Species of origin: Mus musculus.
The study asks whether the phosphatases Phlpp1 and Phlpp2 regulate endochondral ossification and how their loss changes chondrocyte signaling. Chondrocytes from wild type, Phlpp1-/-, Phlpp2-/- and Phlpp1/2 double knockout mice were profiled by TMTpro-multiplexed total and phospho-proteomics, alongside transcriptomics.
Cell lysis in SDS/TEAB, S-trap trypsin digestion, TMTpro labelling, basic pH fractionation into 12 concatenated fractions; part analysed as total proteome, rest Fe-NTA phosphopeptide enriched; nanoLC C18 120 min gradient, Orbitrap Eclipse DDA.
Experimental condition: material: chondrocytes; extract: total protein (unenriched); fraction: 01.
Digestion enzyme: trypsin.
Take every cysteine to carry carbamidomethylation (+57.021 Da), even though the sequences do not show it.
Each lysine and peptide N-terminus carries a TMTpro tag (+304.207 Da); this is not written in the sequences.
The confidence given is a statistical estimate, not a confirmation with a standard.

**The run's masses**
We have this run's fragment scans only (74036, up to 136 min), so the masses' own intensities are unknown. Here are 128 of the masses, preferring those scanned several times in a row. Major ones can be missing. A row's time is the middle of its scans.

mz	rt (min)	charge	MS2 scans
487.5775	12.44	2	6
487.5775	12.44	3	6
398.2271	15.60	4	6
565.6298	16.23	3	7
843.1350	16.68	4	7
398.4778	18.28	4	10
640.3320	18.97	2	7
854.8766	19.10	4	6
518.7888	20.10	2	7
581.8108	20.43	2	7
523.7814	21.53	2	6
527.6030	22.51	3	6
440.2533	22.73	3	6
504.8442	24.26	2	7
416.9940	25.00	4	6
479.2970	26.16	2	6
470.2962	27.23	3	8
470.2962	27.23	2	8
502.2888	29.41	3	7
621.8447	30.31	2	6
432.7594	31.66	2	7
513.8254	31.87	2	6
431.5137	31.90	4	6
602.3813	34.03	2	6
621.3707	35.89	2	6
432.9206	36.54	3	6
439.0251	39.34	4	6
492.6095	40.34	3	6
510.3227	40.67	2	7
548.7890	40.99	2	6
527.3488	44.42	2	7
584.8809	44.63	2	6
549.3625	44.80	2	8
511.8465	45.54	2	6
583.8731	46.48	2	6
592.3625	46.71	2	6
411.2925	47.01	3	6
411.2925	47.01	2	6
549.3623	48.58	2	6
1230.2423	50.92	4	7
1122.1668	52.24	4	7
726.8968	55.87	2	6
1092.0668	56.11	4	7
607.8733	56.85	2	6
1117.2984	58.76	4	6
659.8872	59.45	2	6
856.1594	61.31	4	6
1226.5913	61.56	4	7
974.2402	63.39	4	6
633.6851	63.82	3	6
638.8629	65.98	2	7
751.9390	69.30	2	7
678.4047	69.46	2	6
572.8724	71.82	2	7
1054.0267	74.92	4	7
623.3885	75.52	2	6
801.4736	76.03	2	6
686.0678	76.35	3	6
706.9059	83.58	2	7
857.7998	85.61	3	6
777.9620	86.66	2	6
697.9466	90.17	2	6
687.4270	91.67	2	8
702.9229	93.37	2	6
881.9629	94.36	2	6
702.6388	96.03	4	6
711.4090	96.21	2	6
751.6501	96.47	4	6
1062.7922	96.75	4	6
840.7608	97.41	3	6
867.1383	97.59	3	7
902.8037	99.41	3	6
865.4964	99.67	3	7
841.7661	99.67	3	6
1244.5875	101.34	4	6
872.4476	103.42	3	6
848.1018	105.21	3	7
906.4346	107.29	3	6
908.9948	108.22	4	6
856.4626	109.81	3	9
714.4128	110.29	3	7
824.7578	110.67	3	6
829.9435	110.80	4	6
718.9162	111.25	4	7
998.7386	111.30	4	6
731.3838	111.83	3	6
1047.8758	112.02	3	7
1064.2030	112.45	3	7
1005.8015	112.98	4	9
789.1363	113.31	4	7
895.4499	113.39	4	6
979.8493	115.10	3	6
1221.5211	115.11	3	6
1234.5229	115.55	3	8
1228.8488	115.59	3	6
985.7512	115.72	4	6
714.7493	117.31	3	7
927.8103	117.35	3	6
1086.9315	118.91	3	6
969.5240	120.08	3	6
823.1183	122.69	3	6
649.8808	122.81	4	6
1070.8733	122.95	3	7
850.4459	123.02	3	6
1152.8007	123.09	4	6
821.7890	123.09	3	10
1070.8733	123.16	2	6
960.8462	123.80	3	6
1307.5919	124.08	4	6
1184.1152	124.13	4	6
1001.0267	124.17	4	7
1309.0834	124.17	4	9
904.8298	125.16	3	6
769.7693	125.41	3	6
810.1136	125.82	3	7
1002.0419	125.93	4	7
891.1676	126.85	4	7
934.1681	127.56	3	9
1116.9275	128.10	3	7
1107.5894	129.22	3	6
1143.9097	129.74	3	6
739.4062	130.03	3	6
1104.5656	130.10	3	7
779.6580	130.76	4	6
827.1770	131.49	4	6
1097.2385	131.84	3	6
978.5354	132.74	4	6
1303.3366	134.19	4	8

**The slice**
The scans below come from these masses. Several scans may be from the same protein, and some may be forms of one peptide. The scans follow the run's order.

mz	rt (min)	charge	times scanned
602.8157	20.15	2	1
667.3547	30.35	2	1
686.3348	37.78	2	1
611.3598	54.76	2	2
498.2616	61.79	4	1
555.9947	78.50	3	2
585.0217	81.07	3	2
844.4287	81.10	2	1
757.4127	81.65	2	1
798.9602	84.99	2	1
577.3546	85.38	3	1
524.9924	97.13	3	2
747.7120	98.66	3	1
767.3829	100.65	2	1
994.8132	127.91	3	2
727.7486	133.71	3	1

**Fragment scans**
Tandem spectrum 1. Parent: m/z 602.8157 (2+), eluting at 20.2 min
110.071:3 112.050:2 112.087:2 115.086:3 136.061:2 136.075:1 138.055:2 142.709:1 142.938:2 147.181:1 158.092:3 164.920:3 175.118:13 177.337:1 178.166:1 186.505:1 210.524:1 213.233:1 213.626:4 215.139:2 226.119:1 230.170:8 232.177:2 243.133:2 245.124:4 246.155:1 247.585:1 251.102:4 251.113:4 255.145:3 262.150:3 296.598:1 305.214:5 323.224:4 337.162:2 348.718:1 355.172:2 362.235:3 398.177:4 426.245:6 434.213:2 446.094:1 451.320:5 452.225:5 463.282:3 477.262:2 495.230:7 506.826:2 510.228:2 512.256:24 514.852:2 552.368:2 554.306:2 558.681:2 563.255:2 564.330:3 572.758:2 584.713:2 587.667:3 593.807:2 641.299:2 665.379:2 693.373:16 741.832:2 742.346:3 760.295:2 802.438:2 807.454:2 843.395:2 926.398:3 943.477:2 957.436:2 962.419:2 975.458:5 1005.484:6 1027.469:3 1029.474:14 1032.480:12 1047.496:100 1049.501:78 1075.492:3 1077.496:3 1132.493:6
Fragment assignments: y4 = 512.256; b4 = 693.373; y1 = 175.118; y4-NH3 = 495.230; cleaved tag = 305.214; y3-NH3 = 398.177; y2-NH3 = 245.124; y6 = 742.346; y2 = 262.150; y1-NH3 = 158.092; b2 = 463.282; immonium H = 110.071; b3 = 564.330; b1 = 362.235; a4 = 665.379; prec-H2O++ = 593.807; y5 = 641.299; y7 = 843.395; b6 = 943.477; immonium R-NH3 = 112.087
Ranking:
* GTTEPH(+15.99)SR - fair
* GTTEP(+15.99)HSR - speculative
Localization is not certain.

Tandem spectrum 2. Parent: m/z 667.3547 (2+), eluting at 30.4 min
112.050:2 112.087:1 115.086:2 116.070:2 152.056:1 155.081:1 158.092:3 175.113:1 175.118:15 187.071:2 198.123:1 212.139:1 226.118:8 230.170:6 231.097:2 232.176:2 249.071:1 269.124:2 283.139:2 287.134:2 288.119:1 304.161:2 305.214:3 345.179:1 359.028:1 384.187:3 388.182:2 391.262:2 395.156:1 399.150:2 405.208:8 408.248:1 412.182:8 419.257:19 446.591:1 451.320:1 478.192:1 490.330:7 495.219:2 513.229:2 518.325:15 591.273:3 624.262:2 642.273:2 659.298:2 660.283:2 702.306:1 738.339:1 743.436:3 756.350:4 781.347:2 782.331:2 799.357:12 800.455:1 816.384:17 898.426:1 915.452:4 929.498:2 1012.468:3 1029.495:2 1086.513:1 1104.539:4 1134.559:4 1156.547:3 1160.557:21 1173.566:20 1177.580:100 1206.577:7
Fragment assignments: b1 = 419.257; y7 = 816.384; y1 = 175.118; b2 = 518.325; y7-NH3 = 799.357; y3 = 405.208; internal PQGE = 412.182; a2 = 490.330; y8 = 915.452; y5 = 591.273; cleaved tag = 305.214; y1-NH3 = 158.092; b4 = 743.436; internal PQGETE = 642.273; a1 = 391.262; y3-NH3 = 388.182; internal PQGET = 513.229; y2-NH3 = 287.134; y2 = 304.161; b6 = 929.498; internal PQG = 283.139; internal GET = 288.119; y8-NH3 = 898.426; immonium R-NH3 = 112.087; b5 = 800.455; y6-NH3 = 702.306
Ranking:
* NVPQGETER - firm

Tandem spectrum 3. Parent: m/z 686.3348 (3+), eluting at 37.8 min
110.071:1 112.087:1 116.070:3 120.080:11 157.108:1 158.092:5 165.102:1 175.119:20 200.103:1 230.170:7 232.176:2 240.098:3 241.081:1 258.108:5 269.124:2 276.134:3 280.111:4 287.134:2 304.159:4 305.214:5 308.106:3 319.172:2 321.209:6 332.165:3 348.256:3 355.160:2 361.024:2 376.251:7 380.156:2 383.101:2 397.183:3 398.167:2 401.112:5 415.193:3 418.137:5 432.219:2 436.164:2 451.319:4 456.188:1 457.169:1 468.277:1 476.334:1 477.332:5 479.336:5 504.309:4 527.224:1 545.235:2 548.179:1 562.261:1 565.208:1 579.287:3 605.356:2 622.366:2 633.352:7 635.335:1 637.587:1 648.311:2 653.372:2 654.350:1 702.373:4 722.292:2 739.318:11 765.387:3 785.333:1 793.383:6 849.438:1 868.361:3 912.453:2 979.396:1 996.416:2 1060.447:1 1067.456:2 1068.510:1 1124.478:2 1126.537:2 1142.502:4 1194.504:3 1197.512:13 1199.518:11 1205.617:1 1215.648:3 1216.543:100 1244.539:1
Fragment assignments: no ion series assigned
Ranking: unassigned
Several fragments fit a peptide of similar m/z: AQECFQER, charge 2, m/z 686.33; its peaks: y1 = 175.119; y2 = 304.159; y3 = 432.219; b2 = 504.309; y4 = 579.287; b3 = 633.352; y5 = 739.318; b4 = 793.383; y6 = 868.361; y7 = 996.416; b6 = 1068.510

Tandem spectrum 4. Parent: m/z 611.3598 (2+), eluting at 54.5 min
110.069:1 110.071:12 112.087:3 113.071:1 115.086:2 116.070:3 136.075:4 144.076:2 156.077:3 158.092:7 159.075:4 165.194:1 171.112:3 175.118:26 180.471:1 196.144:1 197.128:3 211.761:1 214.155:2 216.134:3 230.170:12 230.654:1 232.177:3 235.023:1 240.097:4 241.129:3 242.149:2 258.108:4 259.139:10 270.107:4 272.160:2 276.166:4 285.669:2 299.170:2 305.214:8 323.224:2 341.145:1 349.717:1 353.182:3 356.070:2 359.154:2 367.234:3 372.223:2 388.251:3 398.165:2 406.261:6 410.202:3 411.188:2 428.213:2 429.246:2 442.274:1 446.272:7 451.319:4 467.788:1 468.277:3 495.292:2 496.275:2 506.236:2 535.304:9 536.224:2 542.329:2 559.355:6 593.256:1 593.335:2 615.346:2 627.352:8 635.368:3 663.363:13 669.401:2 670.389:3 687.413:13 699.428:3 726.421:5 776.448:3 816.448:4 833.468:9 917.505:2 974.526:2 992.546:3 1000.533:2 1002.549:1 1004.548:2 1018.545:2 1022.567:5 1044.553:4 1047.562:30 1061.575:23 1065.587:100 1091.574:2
Fragment assignments: y1 = 175.118; b3 = 663.363; y6 = 687.413; y2-NH3 = 259.139; b2 = 535.304; b5 = 833.468; cleaved tag = 305.214; y1-NH3 = 158.092; y4 = 446.272; y5 = 559.355; b1 = 406.261; y7 = 816.448; y2 = 276.166; a3 = 635.368; b4 = 776.448; y6-NH3 = 670.389; immonium R-NH3 = 112.087; y5-NH3 = 542.329; internal QLG = 299.170; internal EQLG = 428.213; internal GLT = 272.160; y3-NH3 = 372.223; y4-NH3 = 429.246; y6-H2O = 669.401
Ranking:
* TEQLGLTR - firm

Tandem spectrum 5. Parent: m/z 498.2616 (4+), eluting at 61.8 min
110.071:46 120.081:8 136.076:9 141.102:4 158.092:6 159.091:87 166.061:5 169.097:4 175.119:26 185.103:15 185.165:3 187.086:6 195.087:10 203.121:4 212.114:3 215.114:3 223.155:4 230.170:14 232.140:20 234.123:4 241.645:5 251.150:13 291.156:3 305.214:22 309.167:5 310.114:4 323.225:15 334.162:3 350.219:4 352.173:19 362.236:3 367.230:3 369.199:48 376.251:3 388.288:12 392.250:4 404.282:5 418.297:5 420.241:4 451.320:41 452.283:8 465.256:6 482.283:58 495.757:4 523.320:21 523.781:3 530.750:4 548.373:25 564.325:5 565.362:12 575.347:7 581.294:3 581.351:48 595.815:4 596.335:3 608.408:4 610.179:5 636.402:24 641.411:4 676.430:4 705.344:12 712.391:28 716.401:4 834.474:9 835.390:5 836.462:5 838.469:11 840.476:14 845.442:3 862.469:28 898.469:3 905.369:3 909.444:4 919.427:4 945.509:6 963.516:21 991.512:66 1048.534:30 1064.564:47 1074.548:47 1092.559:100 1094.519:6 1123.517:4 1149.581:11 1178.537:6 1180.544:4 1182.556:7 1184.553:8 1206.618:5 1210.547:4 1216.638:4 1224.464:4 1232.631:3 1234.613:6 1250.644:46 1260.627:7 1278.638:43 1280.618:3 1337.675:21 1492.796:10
Fragment assignments: b7 = 1092.559; immonium W = 159.091; b6 = 991.512; y4 = 482.283; y5 = 581.351; y3 = 369.199; a7 = 1064.564; b7-H2O = 1074.548; immonium H = 110.071; a8 = 1250.644; b8 = 1278.638; y6 = 712.391; b5 = 862.469; y1 = 175.119; cleaved tag = 305.214; a6 = 963.516; y2 = 232.140; y3-NH3 = 352.173; y3++ = 185.103; internal IH = 251.150; b9++ = 705.344; internal HG = 195.087; a5 = 834.474; b8-H2O = 1260.627; y1-NH3 = 158.092; y4-NH3 = 465.256; y4++ = 241.645; y5-NH3 = 564.325; b4-NH3 = 716.401; internal VIH = 350.219; internal IH-CO = 223.155; y7 = 898.469; b5-NH3 = 845.442; y2-NH3 = 215.114
Ranking:
* RNSAEETWMVIHGR - firm

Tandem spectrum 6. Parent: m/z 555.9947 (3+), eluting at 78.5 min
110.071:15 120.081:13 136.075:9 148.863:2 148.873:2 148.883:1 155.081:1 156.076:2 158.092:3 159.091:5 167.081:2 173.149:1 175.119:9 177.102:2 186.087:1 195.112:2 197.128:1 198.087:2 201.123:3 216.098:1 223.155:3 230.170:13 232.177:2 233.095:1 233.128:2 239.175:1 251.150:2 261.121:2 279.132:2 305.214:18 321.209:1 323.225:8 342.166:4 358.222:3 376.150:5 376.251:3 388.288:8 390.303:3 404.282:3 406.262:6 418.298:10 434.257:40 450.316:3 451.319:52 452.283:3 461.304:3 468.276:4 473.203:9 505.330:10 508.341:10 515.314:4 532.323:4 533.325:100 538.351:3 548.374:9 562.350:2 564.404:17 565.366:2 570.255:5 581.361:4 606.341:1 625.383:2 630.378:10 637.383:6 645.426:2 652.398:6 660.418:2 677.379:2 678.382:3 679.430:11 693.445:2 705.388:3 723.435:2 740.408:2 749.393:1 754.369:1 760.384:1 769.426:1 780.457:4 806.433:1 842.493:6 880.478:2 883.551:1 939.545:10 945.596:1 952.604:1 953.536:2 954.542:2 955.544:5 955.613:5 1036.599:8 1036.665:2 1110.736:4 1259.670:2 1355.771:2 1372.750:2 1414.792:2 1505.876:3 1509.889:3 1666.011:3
Fragment assignments: b2 = 533.325; y1 = 451.319; b1 = 434.257; cleaved tag = 305.214; y2 = 564.404; y3 = 679.430; a2 = 505.330; y5 = 939.545; b3 = 630.378; immonium Y = 136.075; internal PPYD = 473.203; y6 = 1036.599; y4 = 842.493; a1 = 406.262; internal PYD = 376.150; internal PPPYD = 570.255; b2-H2O = 515.314; internal PY-CO = 233.128; internal PY = 261.121; internal PP = 195.112; internal VP = 197.128
Ranking:
* EVPPPYDIK - firm

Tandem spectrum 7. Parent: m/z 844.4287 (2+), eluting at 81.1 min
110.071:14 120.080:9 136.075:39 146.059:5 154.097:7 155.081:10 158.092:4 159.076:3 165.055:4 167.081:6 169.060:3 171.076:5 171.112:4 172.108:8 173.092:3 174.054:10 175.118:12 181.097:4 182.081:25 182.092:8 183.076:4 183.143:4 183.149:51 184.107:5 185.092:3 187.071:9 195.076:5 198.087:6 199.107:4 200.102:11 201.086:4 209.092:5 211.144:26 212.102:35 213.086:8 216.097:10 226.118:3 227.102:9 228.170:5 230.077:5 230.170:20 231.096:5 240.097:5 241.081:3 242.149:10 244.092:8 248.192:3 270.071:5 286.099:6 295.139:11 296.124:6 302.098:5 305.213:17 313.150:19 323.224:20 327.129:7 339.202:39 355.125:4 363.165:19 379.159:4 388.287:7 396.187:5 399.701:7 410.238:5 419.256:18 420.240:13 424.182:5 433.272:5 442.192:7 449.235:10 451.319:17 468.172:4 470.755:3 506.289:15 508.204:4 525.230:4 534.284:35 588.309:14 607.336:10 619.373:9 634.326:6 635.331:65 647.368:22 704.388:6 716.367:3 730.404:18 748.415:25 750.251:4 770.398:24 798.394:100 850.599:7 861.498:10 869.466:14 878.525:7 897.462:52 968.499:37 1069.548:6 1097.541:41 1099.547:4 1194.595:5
Fragment assignments: b4 = 798.394; b3 = 635.331; b5 = 897.462; b7 = 1097.541; immonium Y = 136.075; internal PIQ = 339.202; b6 = 968.499; y1 = 182.081; a4 = 770.398; y3-H2O = 363.165; b1 = 419.256; cleaved tag = 305.213; b2 = 506.289; a5 = 869.466; a3 = 607.336; a7 = 1069.548; b8 = 1194.595; internal PIQA = 410.238
Ranking:
* NSEYVAEPIQAY - firm

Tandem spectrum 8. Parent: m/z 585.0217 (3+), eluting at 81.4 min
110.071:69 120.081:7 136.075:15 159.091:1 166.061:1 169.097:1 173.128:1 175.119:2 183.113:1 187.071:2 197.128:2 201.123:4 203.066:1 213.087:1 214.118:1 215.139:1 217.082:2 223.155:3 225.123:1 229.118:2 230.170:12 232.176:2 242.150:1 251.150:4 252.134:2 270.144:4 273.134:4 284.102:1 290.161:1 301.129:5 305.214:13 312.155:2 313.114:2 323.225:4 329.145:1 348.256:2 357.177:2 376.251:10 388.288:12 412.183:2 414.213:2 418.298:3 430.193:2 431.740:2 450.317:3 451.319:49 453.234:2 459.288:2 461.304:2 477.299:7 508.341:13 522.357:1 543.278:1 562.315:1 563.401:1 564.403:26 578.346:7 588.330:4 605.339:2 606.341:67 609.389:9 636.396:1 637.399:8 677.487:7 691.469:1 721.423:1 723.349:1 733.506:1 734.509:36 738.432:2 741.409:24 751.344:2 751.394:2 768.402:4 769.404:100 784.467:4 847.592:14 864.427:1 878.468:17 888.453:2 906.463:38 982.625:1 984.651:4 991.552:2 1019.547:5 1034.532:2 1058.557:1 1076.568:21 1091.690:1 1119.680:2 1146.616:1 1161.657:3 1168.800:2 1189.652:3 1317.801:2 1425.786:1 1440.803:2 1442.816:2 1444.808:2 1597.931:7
Fragment assignments: b4 = 769.404; immonium H = 110.071; b3 = 606.341; y1 = 451.319; b5 = 906.463; y4 = 734.509; y2 = 564.403; a4 = 741.409; b7 = 1076.568; a5 = 878.468; immonium Y = 136.075; y5 = 847.592; cleaved tag = 305.214; b1 = 376.251; a3 = 578.346; b2 = 477.299; y3 = 677.487; internal YH = 301.129; b6 = 1019.547; internal HL = 251.150; b3-H2O = 588.330; internal YH-CO = 273.134; y6 = 984.651; b8 = 1189.652; internal HL-CO = 223.155; a8 = 1161.657; b5-H2O = 888.453; a6 = 991.552; b4-H2O = 751.394; b2-H2O = 459.288; a1 = 348.256; internal YHL = 414.213; b7-H2O = 1058.557
Ranking:
* ATEYHLGLLK - firm

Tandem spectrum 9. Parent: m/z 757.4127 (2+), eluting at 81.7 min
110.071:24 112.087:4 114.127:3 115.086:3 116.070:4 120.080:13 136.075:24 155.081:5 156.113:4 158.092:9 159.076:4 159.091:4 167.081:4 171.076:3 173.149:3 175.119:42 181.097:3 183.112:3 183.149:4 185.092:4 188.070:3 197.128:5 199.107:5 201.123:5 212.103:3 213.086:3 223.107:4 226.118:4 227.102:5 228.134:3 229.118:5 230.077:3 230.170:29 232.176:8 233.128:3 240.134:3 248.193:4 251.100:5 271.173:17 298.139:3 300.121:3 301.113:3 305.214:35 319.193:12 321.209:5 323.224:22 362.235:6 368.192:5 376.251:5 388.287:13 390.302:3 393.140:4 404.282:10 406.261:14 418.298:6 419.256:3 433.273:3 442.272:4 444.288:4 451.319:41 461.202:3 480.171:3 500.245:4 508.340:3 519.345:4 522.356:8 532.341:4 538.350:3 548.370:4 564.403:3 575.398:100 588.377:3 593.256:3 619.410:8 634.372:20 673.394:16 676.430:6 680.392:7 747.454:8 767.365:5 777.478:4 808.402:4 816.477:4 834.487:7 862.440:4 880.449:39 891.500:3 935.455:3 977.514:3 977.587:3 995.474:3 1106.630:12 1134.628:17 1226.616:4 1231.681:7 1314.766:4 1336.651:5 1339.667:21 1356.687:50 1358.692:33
Fragment assignments: y1 = 175.119; y7 = 880.449; cleaved tag = 305.214; immonium Y = 136.075; b3 = 634.372; y2-NH3 = 271.173; b1 = 406.261; y1-NH3 = 158.092; b4 = 747.454; b5 = 834.487; y6 = 767.365; b8 = 1226.616; y7-H2O = 862.440; internal YND = 393.140; b5-H2O = 816.477; immonium R-NH3 = 112.087; y4-NH3 = 500.245; b2 = 519.345; y8 = 995.474; internal SYND = 480.171
Ranking:
* TLDLSYNDIR - firm

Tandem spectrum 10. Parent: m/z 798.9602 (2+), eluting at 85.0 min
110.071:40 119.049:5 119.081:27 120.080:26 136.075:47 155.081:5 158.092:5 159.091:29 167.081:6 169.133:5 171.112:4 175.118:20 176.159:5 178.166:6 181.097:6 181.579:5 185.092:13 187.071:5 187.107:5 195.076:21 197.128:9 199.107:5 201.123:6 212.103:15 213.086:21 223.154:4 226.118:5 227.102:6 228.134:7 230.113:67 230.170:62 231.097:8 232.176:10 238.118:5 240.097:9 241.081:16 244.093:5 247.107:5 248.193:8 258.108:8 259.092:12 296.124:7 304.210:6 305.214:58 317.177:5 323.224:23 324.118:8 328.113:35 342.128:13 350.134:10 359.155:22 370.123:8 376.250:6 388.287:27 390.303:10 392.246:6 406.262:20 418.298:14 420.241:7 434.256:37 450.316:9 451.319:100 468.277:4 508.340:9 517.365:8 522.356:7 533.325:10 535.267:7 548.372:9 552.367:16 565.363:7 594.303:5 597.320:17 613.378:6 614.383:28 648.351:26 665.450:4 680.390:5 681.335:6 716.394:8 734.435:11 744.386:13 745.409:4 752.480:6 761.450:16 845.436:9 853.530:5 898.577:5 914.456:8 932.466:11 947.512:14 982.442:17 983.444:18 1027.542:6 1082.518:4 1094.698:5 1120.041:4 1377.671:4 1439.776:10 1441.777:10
Fragment assignments: y1 = 451.319; cleaved tag = 305.214; immonium Y = 136.075; b1 = 434.256; immonium F = 120.080; a1 = 406.262; b2 = 597.320; y2 = 552.367; b3 = 744.386; b5 = 932.466; b4 = 845.436; a3 = 716.394; b5-H2O = 914.456; y4 = 752.480; b6-H2O = 1027.542; y5 = 853.530; y3 = 665.450
Ranking:
* EYFTSLTK - firm

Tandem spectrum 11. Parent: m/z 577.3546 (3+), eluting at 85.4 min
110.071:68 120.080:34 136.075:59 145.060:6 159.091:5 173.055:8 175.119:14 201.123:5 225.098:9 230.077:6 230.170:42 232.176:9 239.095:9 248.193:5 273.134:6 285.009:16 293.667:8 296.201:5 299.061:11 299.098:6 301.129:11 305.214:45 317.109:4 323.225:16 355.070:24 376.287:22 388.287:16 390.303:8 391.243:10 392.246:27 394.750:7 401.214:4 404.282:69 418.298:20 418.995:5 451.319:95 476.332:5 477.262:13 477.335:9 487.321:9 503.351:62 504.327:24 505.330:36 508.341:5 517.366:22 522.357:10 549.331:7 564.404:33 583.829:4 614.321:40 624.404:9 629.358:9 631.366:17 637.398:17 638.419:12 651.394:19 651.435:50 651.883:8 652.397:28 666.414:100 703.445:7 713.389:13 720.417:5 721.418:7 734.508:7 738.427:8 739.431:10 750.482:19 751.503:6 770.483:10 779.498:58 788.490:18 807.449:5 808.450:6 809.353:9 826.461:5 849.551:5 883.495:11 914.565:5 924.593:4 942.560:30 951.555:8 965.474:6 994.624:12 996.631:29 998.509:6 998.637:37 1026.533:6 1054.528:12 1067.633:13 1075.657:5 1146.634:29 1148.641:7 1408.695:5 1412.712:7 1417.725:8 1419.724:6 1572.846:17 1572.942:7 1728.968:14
Fragment assignments: b3 = 666.414; y1 = 451.319; b1 = 404.282; immonium H = 110.071; b2 = 503.351; immonium Y = 136.075; b4 = 779.498; y3 = 651.435; cleaved tag = 305.214; y2 = 564.404; b5 = 942.560; a1 = 376.287; y4 = 788.490; b8-H2O++ = 631.366; a3 = 638.419; internal YH = 301.129; y4-H2O = 770.483; internal HS = 225.098; y5 = 951.555; b7-H2O = 1148.641; y4++ = 394.750; a4 = 751.503; internal YH-CO = 273.134; a5 = 914.565; internal SL = 201.123; b7++ = 583.829
Ranking:
* VVYIYHSLK - firm

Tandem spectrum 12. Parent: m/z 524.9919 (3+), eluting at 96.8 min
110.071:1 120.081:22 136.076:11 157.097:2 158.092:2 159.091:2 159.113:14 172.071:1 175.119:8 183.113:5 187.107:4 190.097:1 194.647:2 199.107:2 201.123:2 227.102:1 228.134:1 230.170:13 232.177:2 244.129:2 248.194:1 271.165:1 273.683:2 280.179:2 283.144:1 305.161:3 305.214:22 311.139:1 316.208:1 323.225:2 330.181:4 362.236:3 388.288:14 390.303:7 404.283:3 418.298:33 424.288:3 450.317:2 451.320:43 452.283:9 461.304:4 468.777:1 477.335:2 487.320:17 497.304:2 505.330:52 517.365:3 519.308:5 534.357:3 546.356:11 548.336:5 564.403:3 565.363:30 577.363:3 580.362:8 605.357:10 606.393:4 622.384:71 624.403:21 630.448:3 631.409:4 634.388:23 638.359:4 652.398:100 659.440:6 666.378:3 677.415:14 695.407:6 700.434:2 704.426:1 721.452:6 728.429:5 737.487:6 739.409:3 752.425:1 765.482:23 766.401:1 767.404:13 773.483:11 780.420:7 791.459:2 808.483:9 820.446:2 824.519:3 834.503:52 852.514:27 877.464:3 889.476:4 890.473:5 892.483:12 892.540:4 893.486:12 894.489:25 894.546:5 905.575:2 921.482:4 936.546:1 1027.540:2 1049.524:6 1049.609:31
Fragment assignments: b3 = 652.398; y3 = 622.384; b2 = 505.330; b5-H2O = 834.503; y1 = 451.320; b1 = 418.298; y2 = 565.363; b5 = 852.514; b3-H2O = 634.388; b4 = 765.482; cleaved tag = 305.214; immonium F = 120.081; a3 = 624.403; b2-H2O = 487.320; internal SV-CO = 159.113; y3-NH3 = 605.357; y6-H2O++ = 452.283; y5 = 808.483; a1 = 390.303; y4 = 721.452; a4 = 737.487; y2-NH3 = 548.336; internal IS-H2O = 183.113; internal SV = 187.107; a5 = 824.519; internal IS = 201.123; a2 = 477.335; internal SVG = 244.129; internal VG = 157.097; y5-NH3 = 791.459; internal GN = 172.071; y4-NH3 = 704.426
Ranking:
* LSFISVGNK - firm

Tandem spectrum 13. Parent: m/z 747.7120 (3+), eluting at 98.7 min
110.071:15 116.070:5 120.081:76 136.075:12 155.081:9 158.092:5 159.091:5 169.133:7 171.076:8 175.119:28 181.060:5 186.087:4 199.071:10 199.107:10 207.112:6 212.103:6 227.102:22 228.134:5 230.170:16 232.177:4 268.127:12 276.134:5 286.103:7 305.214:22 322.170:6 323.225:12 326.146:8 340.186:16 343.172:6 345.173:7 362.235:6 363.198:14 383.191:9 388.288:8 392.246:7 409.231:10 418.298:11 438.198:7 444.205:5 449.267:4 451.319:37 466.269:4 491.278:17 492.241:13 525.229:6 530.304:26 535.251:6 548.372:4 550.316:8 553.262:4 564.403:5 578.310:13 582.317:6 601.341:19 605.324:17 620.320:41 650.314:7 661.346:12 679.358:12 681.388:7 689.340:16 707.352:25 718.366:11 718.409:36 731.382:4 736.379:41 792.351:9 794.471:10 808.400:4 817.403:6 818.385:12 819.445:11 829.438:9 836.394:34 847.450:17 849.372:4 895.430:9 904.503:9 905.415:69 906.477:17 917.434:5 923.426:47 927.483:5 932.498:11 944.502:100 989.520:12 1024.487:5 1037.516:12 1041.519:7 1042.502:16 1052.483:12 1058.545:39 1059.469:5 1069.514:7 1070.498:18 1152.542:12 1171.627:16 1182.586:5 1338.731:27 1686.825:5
Fragment assignments: y8 = 944.502; immonium F = 120.081; b6-H2O = 905.415; b6 = 923.426; b3 = 620.320; y9 = 1058.545; y6 = 718.409; b5 = 836.394; y1 = 175.119; b4 = 707.352; cleaved tag = 305.214; internal PE = 227.102; b7 = 1070.498; y5 = 605.324; y7 = 847.450; b2 = 491.278; b4-H2O = 689.340; internal PEL = 340.186; y10 = 1171.627; a7 = 1042.502; y3 = 363.198; y4 = 492.241; a4 = 679.358; b7-H2O = 1052.483; b5-H2O = 818.385; internal PE-CO = 199.107; y7-H2O = 829.438; a6 = 895.430; y9-NH3 = 1041.519; b1 = 362.235; internal NP = 212.103; y1-NH3 = 158.092; internal LN = 228.134; y8-NH3 = 927.483; a5 = 808.400
Ranking:
* GEESESFLNPELLETSR - firm

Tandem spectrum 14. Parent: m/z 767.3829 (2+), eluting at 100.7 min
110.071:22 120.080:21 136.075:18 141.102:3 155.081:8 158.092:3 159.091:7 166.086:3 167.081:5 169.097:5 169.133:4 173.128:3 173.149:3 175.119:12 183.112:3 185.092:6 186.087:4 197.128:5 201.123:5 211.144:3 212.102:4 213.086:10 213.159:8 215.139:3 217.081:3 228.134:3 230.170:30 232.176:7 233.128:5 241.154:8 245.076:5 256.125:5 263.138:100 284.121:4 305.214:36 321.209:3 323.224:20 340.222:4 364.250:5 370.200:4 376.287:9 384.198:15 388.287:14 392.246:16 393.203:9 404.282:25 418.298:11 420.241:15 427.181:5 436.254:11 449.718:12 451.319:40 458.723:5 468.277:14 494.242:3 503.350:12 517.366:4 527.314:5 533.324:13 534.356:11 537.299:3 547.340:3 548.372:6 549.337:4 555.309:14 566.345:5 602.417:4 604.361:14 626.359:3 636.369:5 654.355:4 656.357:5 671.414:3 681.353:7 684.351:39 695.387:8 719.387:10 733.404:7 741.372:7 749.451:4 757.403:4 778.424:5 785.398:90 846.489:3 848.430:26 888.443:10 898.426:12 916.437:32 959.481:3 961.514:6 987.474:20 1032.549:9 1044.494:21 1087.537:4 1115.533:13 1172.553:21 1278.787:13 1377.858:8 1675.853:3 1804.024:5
Fragment assignments: y2 = 263.138; b4 = 785.398; b3 = 684.351; cleaved tag = 305.214; b5 = 916.437; b9 = 1172.553; b7 = 1044.494; immonium F = 120.080; b6 = 987.474; immonium Y = 136.075; b1 = 392.246; b2 = 555.309; b8 = 1115.533; b5-H2O = 898.426; a5 = 888.443; a2 = 527.314; a1 = 364.250; a3 = 656.357; a4 = 757.403; a8 = 1087.537; internal GAG = 186.087; internal AGV = 228.134; b2-H2O = 537.299; y1 = 166.086; a6 = 959.481
Ranking:
* SYETMAGAGVPF - firm

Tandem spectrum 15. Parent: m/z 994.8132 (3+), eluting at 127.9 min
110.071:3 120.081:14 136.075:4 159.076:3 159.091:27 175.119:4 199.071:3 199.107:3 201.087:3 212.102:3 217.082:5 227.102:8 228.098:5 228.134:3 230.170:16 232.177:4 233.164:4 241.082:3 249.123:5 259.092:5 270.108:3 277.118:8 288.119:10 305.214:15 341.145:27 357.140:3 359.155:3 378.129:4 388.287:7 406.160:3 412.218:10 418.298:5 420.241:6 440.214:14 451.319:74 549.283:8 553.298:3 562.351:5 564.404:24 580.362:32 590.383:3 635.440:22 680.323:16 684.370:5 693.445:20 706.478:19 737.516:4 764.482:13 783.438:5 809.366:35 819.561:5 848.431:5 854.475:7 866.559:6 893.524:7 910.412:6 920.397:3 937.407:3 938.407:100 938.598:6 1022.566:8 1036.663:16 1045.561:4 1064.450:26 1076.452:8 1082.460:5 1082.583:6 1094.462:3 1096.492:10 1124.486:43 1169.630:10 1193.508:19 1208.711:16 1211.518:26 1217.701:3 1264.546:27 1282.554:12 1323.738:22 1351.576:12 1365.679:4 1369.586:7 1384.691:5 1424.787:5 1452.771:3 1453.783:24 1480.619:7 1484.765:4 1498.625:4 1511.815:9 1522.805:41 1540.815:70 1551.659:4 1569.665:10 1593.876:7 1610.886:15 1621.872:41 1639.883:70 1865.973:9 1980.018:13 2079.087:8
Fragment assignments: b5 = 938.407; y1 = 451.319; b6 = 1124.486; b4 = 809.366; y2 = 580.362; b8-H2O = 1264.546; immonium W = 159.091; b7 = 1211.518; y3 = 693.445; b7-H2O = 1193.508; b3 = 680.323; cleaved tag = 305.214; immonium F = 120.081; y4 = 764.482; b8 = 1282.554; b9-H2O = 1351.576; internal ASE = 288.119; y7 = 1169.630; a6 = 1096.492; b11 = 1569.665; internal FE = 277.118; y6 = 1022.566; b2 = 549.283; y5 = 893.524; b10-H2O = 1480.619; b9 = 1369.586; b1 = 420.241; a5 = 910.412; y2-H2O = 562.351; internal FE-CO = 249.123; internal SE = 217.082; internal EE = 259.092; b10 = 1498.625; b11-H2O = 1551.659; internal ASE-H2O = 270.108; b5-H2O = 920.397; internal SA = 159.076; internal ASEA = 359.155; internal EE-H2O = 241.082; internal EA = 201.087; internal FEE = 406.160; internal SE-H2O = 199.071
Ranking:
* DEMEEWSASEAMLFEEALEK - firm
Apparently also in the isolation window: KEAVGDDESVPENVLNFDDLTADALAALK, charge 4, m/z 993.79; its peaks: y2 = 564.404; y3 = 635.440; y4 = 706.478; y5 = 819.561; b2 = 866.559; b4 = 1036.663; b6 = 1208.711; b7 = 1323.738; b8 = 1452.771

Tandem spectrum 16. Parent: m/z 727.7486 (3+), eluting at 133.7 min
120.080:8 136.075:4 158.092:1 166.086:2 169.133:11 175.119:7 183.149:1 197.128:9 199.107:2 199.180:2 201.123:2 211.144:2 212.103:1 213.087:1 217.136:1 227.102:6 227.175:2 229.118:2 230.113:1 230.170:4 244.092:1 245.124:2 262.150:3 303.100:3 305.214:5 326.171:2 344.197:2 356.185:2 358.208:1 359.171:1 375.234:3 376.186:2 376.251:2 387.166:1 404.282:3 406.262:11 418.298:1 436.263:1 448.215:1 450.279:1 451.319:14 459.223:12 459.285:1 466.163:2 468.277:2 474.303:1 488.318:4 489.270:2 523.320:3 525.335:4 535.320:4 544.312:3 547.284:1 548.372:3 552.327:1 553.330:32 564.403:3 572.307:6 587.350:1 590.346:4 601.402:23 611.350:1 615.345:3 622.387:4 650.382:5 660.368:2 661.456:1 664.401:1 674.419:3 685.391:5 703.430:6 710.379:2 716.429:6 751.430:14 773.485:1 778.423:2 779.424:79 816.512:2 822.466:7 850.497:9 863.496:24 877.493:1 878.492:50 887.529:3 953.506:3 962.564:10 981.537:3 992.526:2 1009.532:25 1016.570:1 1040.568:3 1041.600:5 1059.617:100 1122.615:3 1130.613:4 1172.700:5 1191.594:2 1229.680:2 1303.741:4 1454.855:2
Fragment assignments: y9 = 1059.617; b4 = 779.424; b5 = 878.492; b2 = 553.330; b6 = 1009.532; y7 = 863.496; y5 = 601.402; a4 = 751.430; internal PVFD = 459.223; internal PV-CO = 169.133; b1 = 406.262; y8 = 962.564; a5 = 850.497; internal PV = 197.128; immonium F = 120.080; y1 = 175.119; y6 = 716.429; internal PE = 227.102; internal PVFDI = 572.307; b3 = 650.382; y9-H2O = 1041.600; y10 = 1172.700; internal PVFDIL = 685.391; cleaved tag = 305.214; b2-H2O = 535.320; y4 = 488.318; a2 = 525.335; y11 = 1303.741; a3 = 622.387; y2 = 262.150; b7 = 1122.615; a6 = 981.537; y3 = 375.234; internal FDI = 376.186; internal PEV = 326.171; y2-NH3 = 245.124; internal LS = 201.123; internal VMI = 344.197; internal IL = 227.175; internal PE-CO = 199.107; internal EV = 229.118; internal IL-CO = 199.180; internal FDIL = 489.270; internal IP = 211.144; y3-NH3 = 358.208; internal IP-CO = 183.149; y1-NH3 = 158.092
Ranking:
* TFPEVMIPVFDILLSR - firm

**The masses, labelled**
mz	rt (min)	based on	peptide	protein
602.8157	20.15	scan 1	GTTEPH(+15.99)SR (uncertain)	Mta2, if the peptide is right
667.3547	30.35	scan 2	NVPQGETER	Rbbp6
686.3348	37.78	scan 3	not assigned	-
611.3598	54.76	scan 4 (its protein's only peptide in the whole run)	TEQLGLTR	Wdr12 (rests on one peptide)
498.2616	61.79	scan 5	RNSAEETWMVIHGR	Cyb5b
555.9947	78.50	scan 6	EVPPPYDIK	Rbbp6
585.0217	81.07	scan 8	ATEYHLGLLK	Drg2
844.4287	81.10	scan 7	NSEYVAEPIQAY	Xpnpep1
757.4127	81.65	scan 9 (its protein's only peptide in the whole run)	TLDLSYNDIR	Lgr4 (rests on one peptide)
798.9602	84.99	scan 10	EYFTSLTK	Upf2
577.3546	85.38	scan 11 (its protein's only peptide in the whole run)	VVYIYHSLK	Riox2 (rests on one peptide)
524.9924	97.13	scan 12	LSFISVGNK	Myo6
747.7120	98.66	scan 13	GEESESFLNPELLETSR	Rbbp6
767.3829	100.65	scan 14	SYETMAGAGVPF	Mta2
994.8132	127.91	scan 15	DEMEEWSASEAMLFEEALEK	Mta2
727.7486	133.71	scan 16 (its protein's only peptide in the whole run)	TFPEVMIPVFDILLSR	Ube4a (rests on one peptide)

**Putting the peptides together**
- Scans 2, 6 and 13: 3 peptides of E3 ubiquitin-protein ligase RBBP6 (Rbbp6, P97868). These scans cover residues 786-794, 802-810 and 943-959 of its 1790 residues.
- Scans 14 and 15: 2 peptides of Metastasis-associated protein MTA2 (Mta2, Q9R190). These scans cover residues 263-282 and 561-572 of its 668 residues. Scan 1 may belong here too.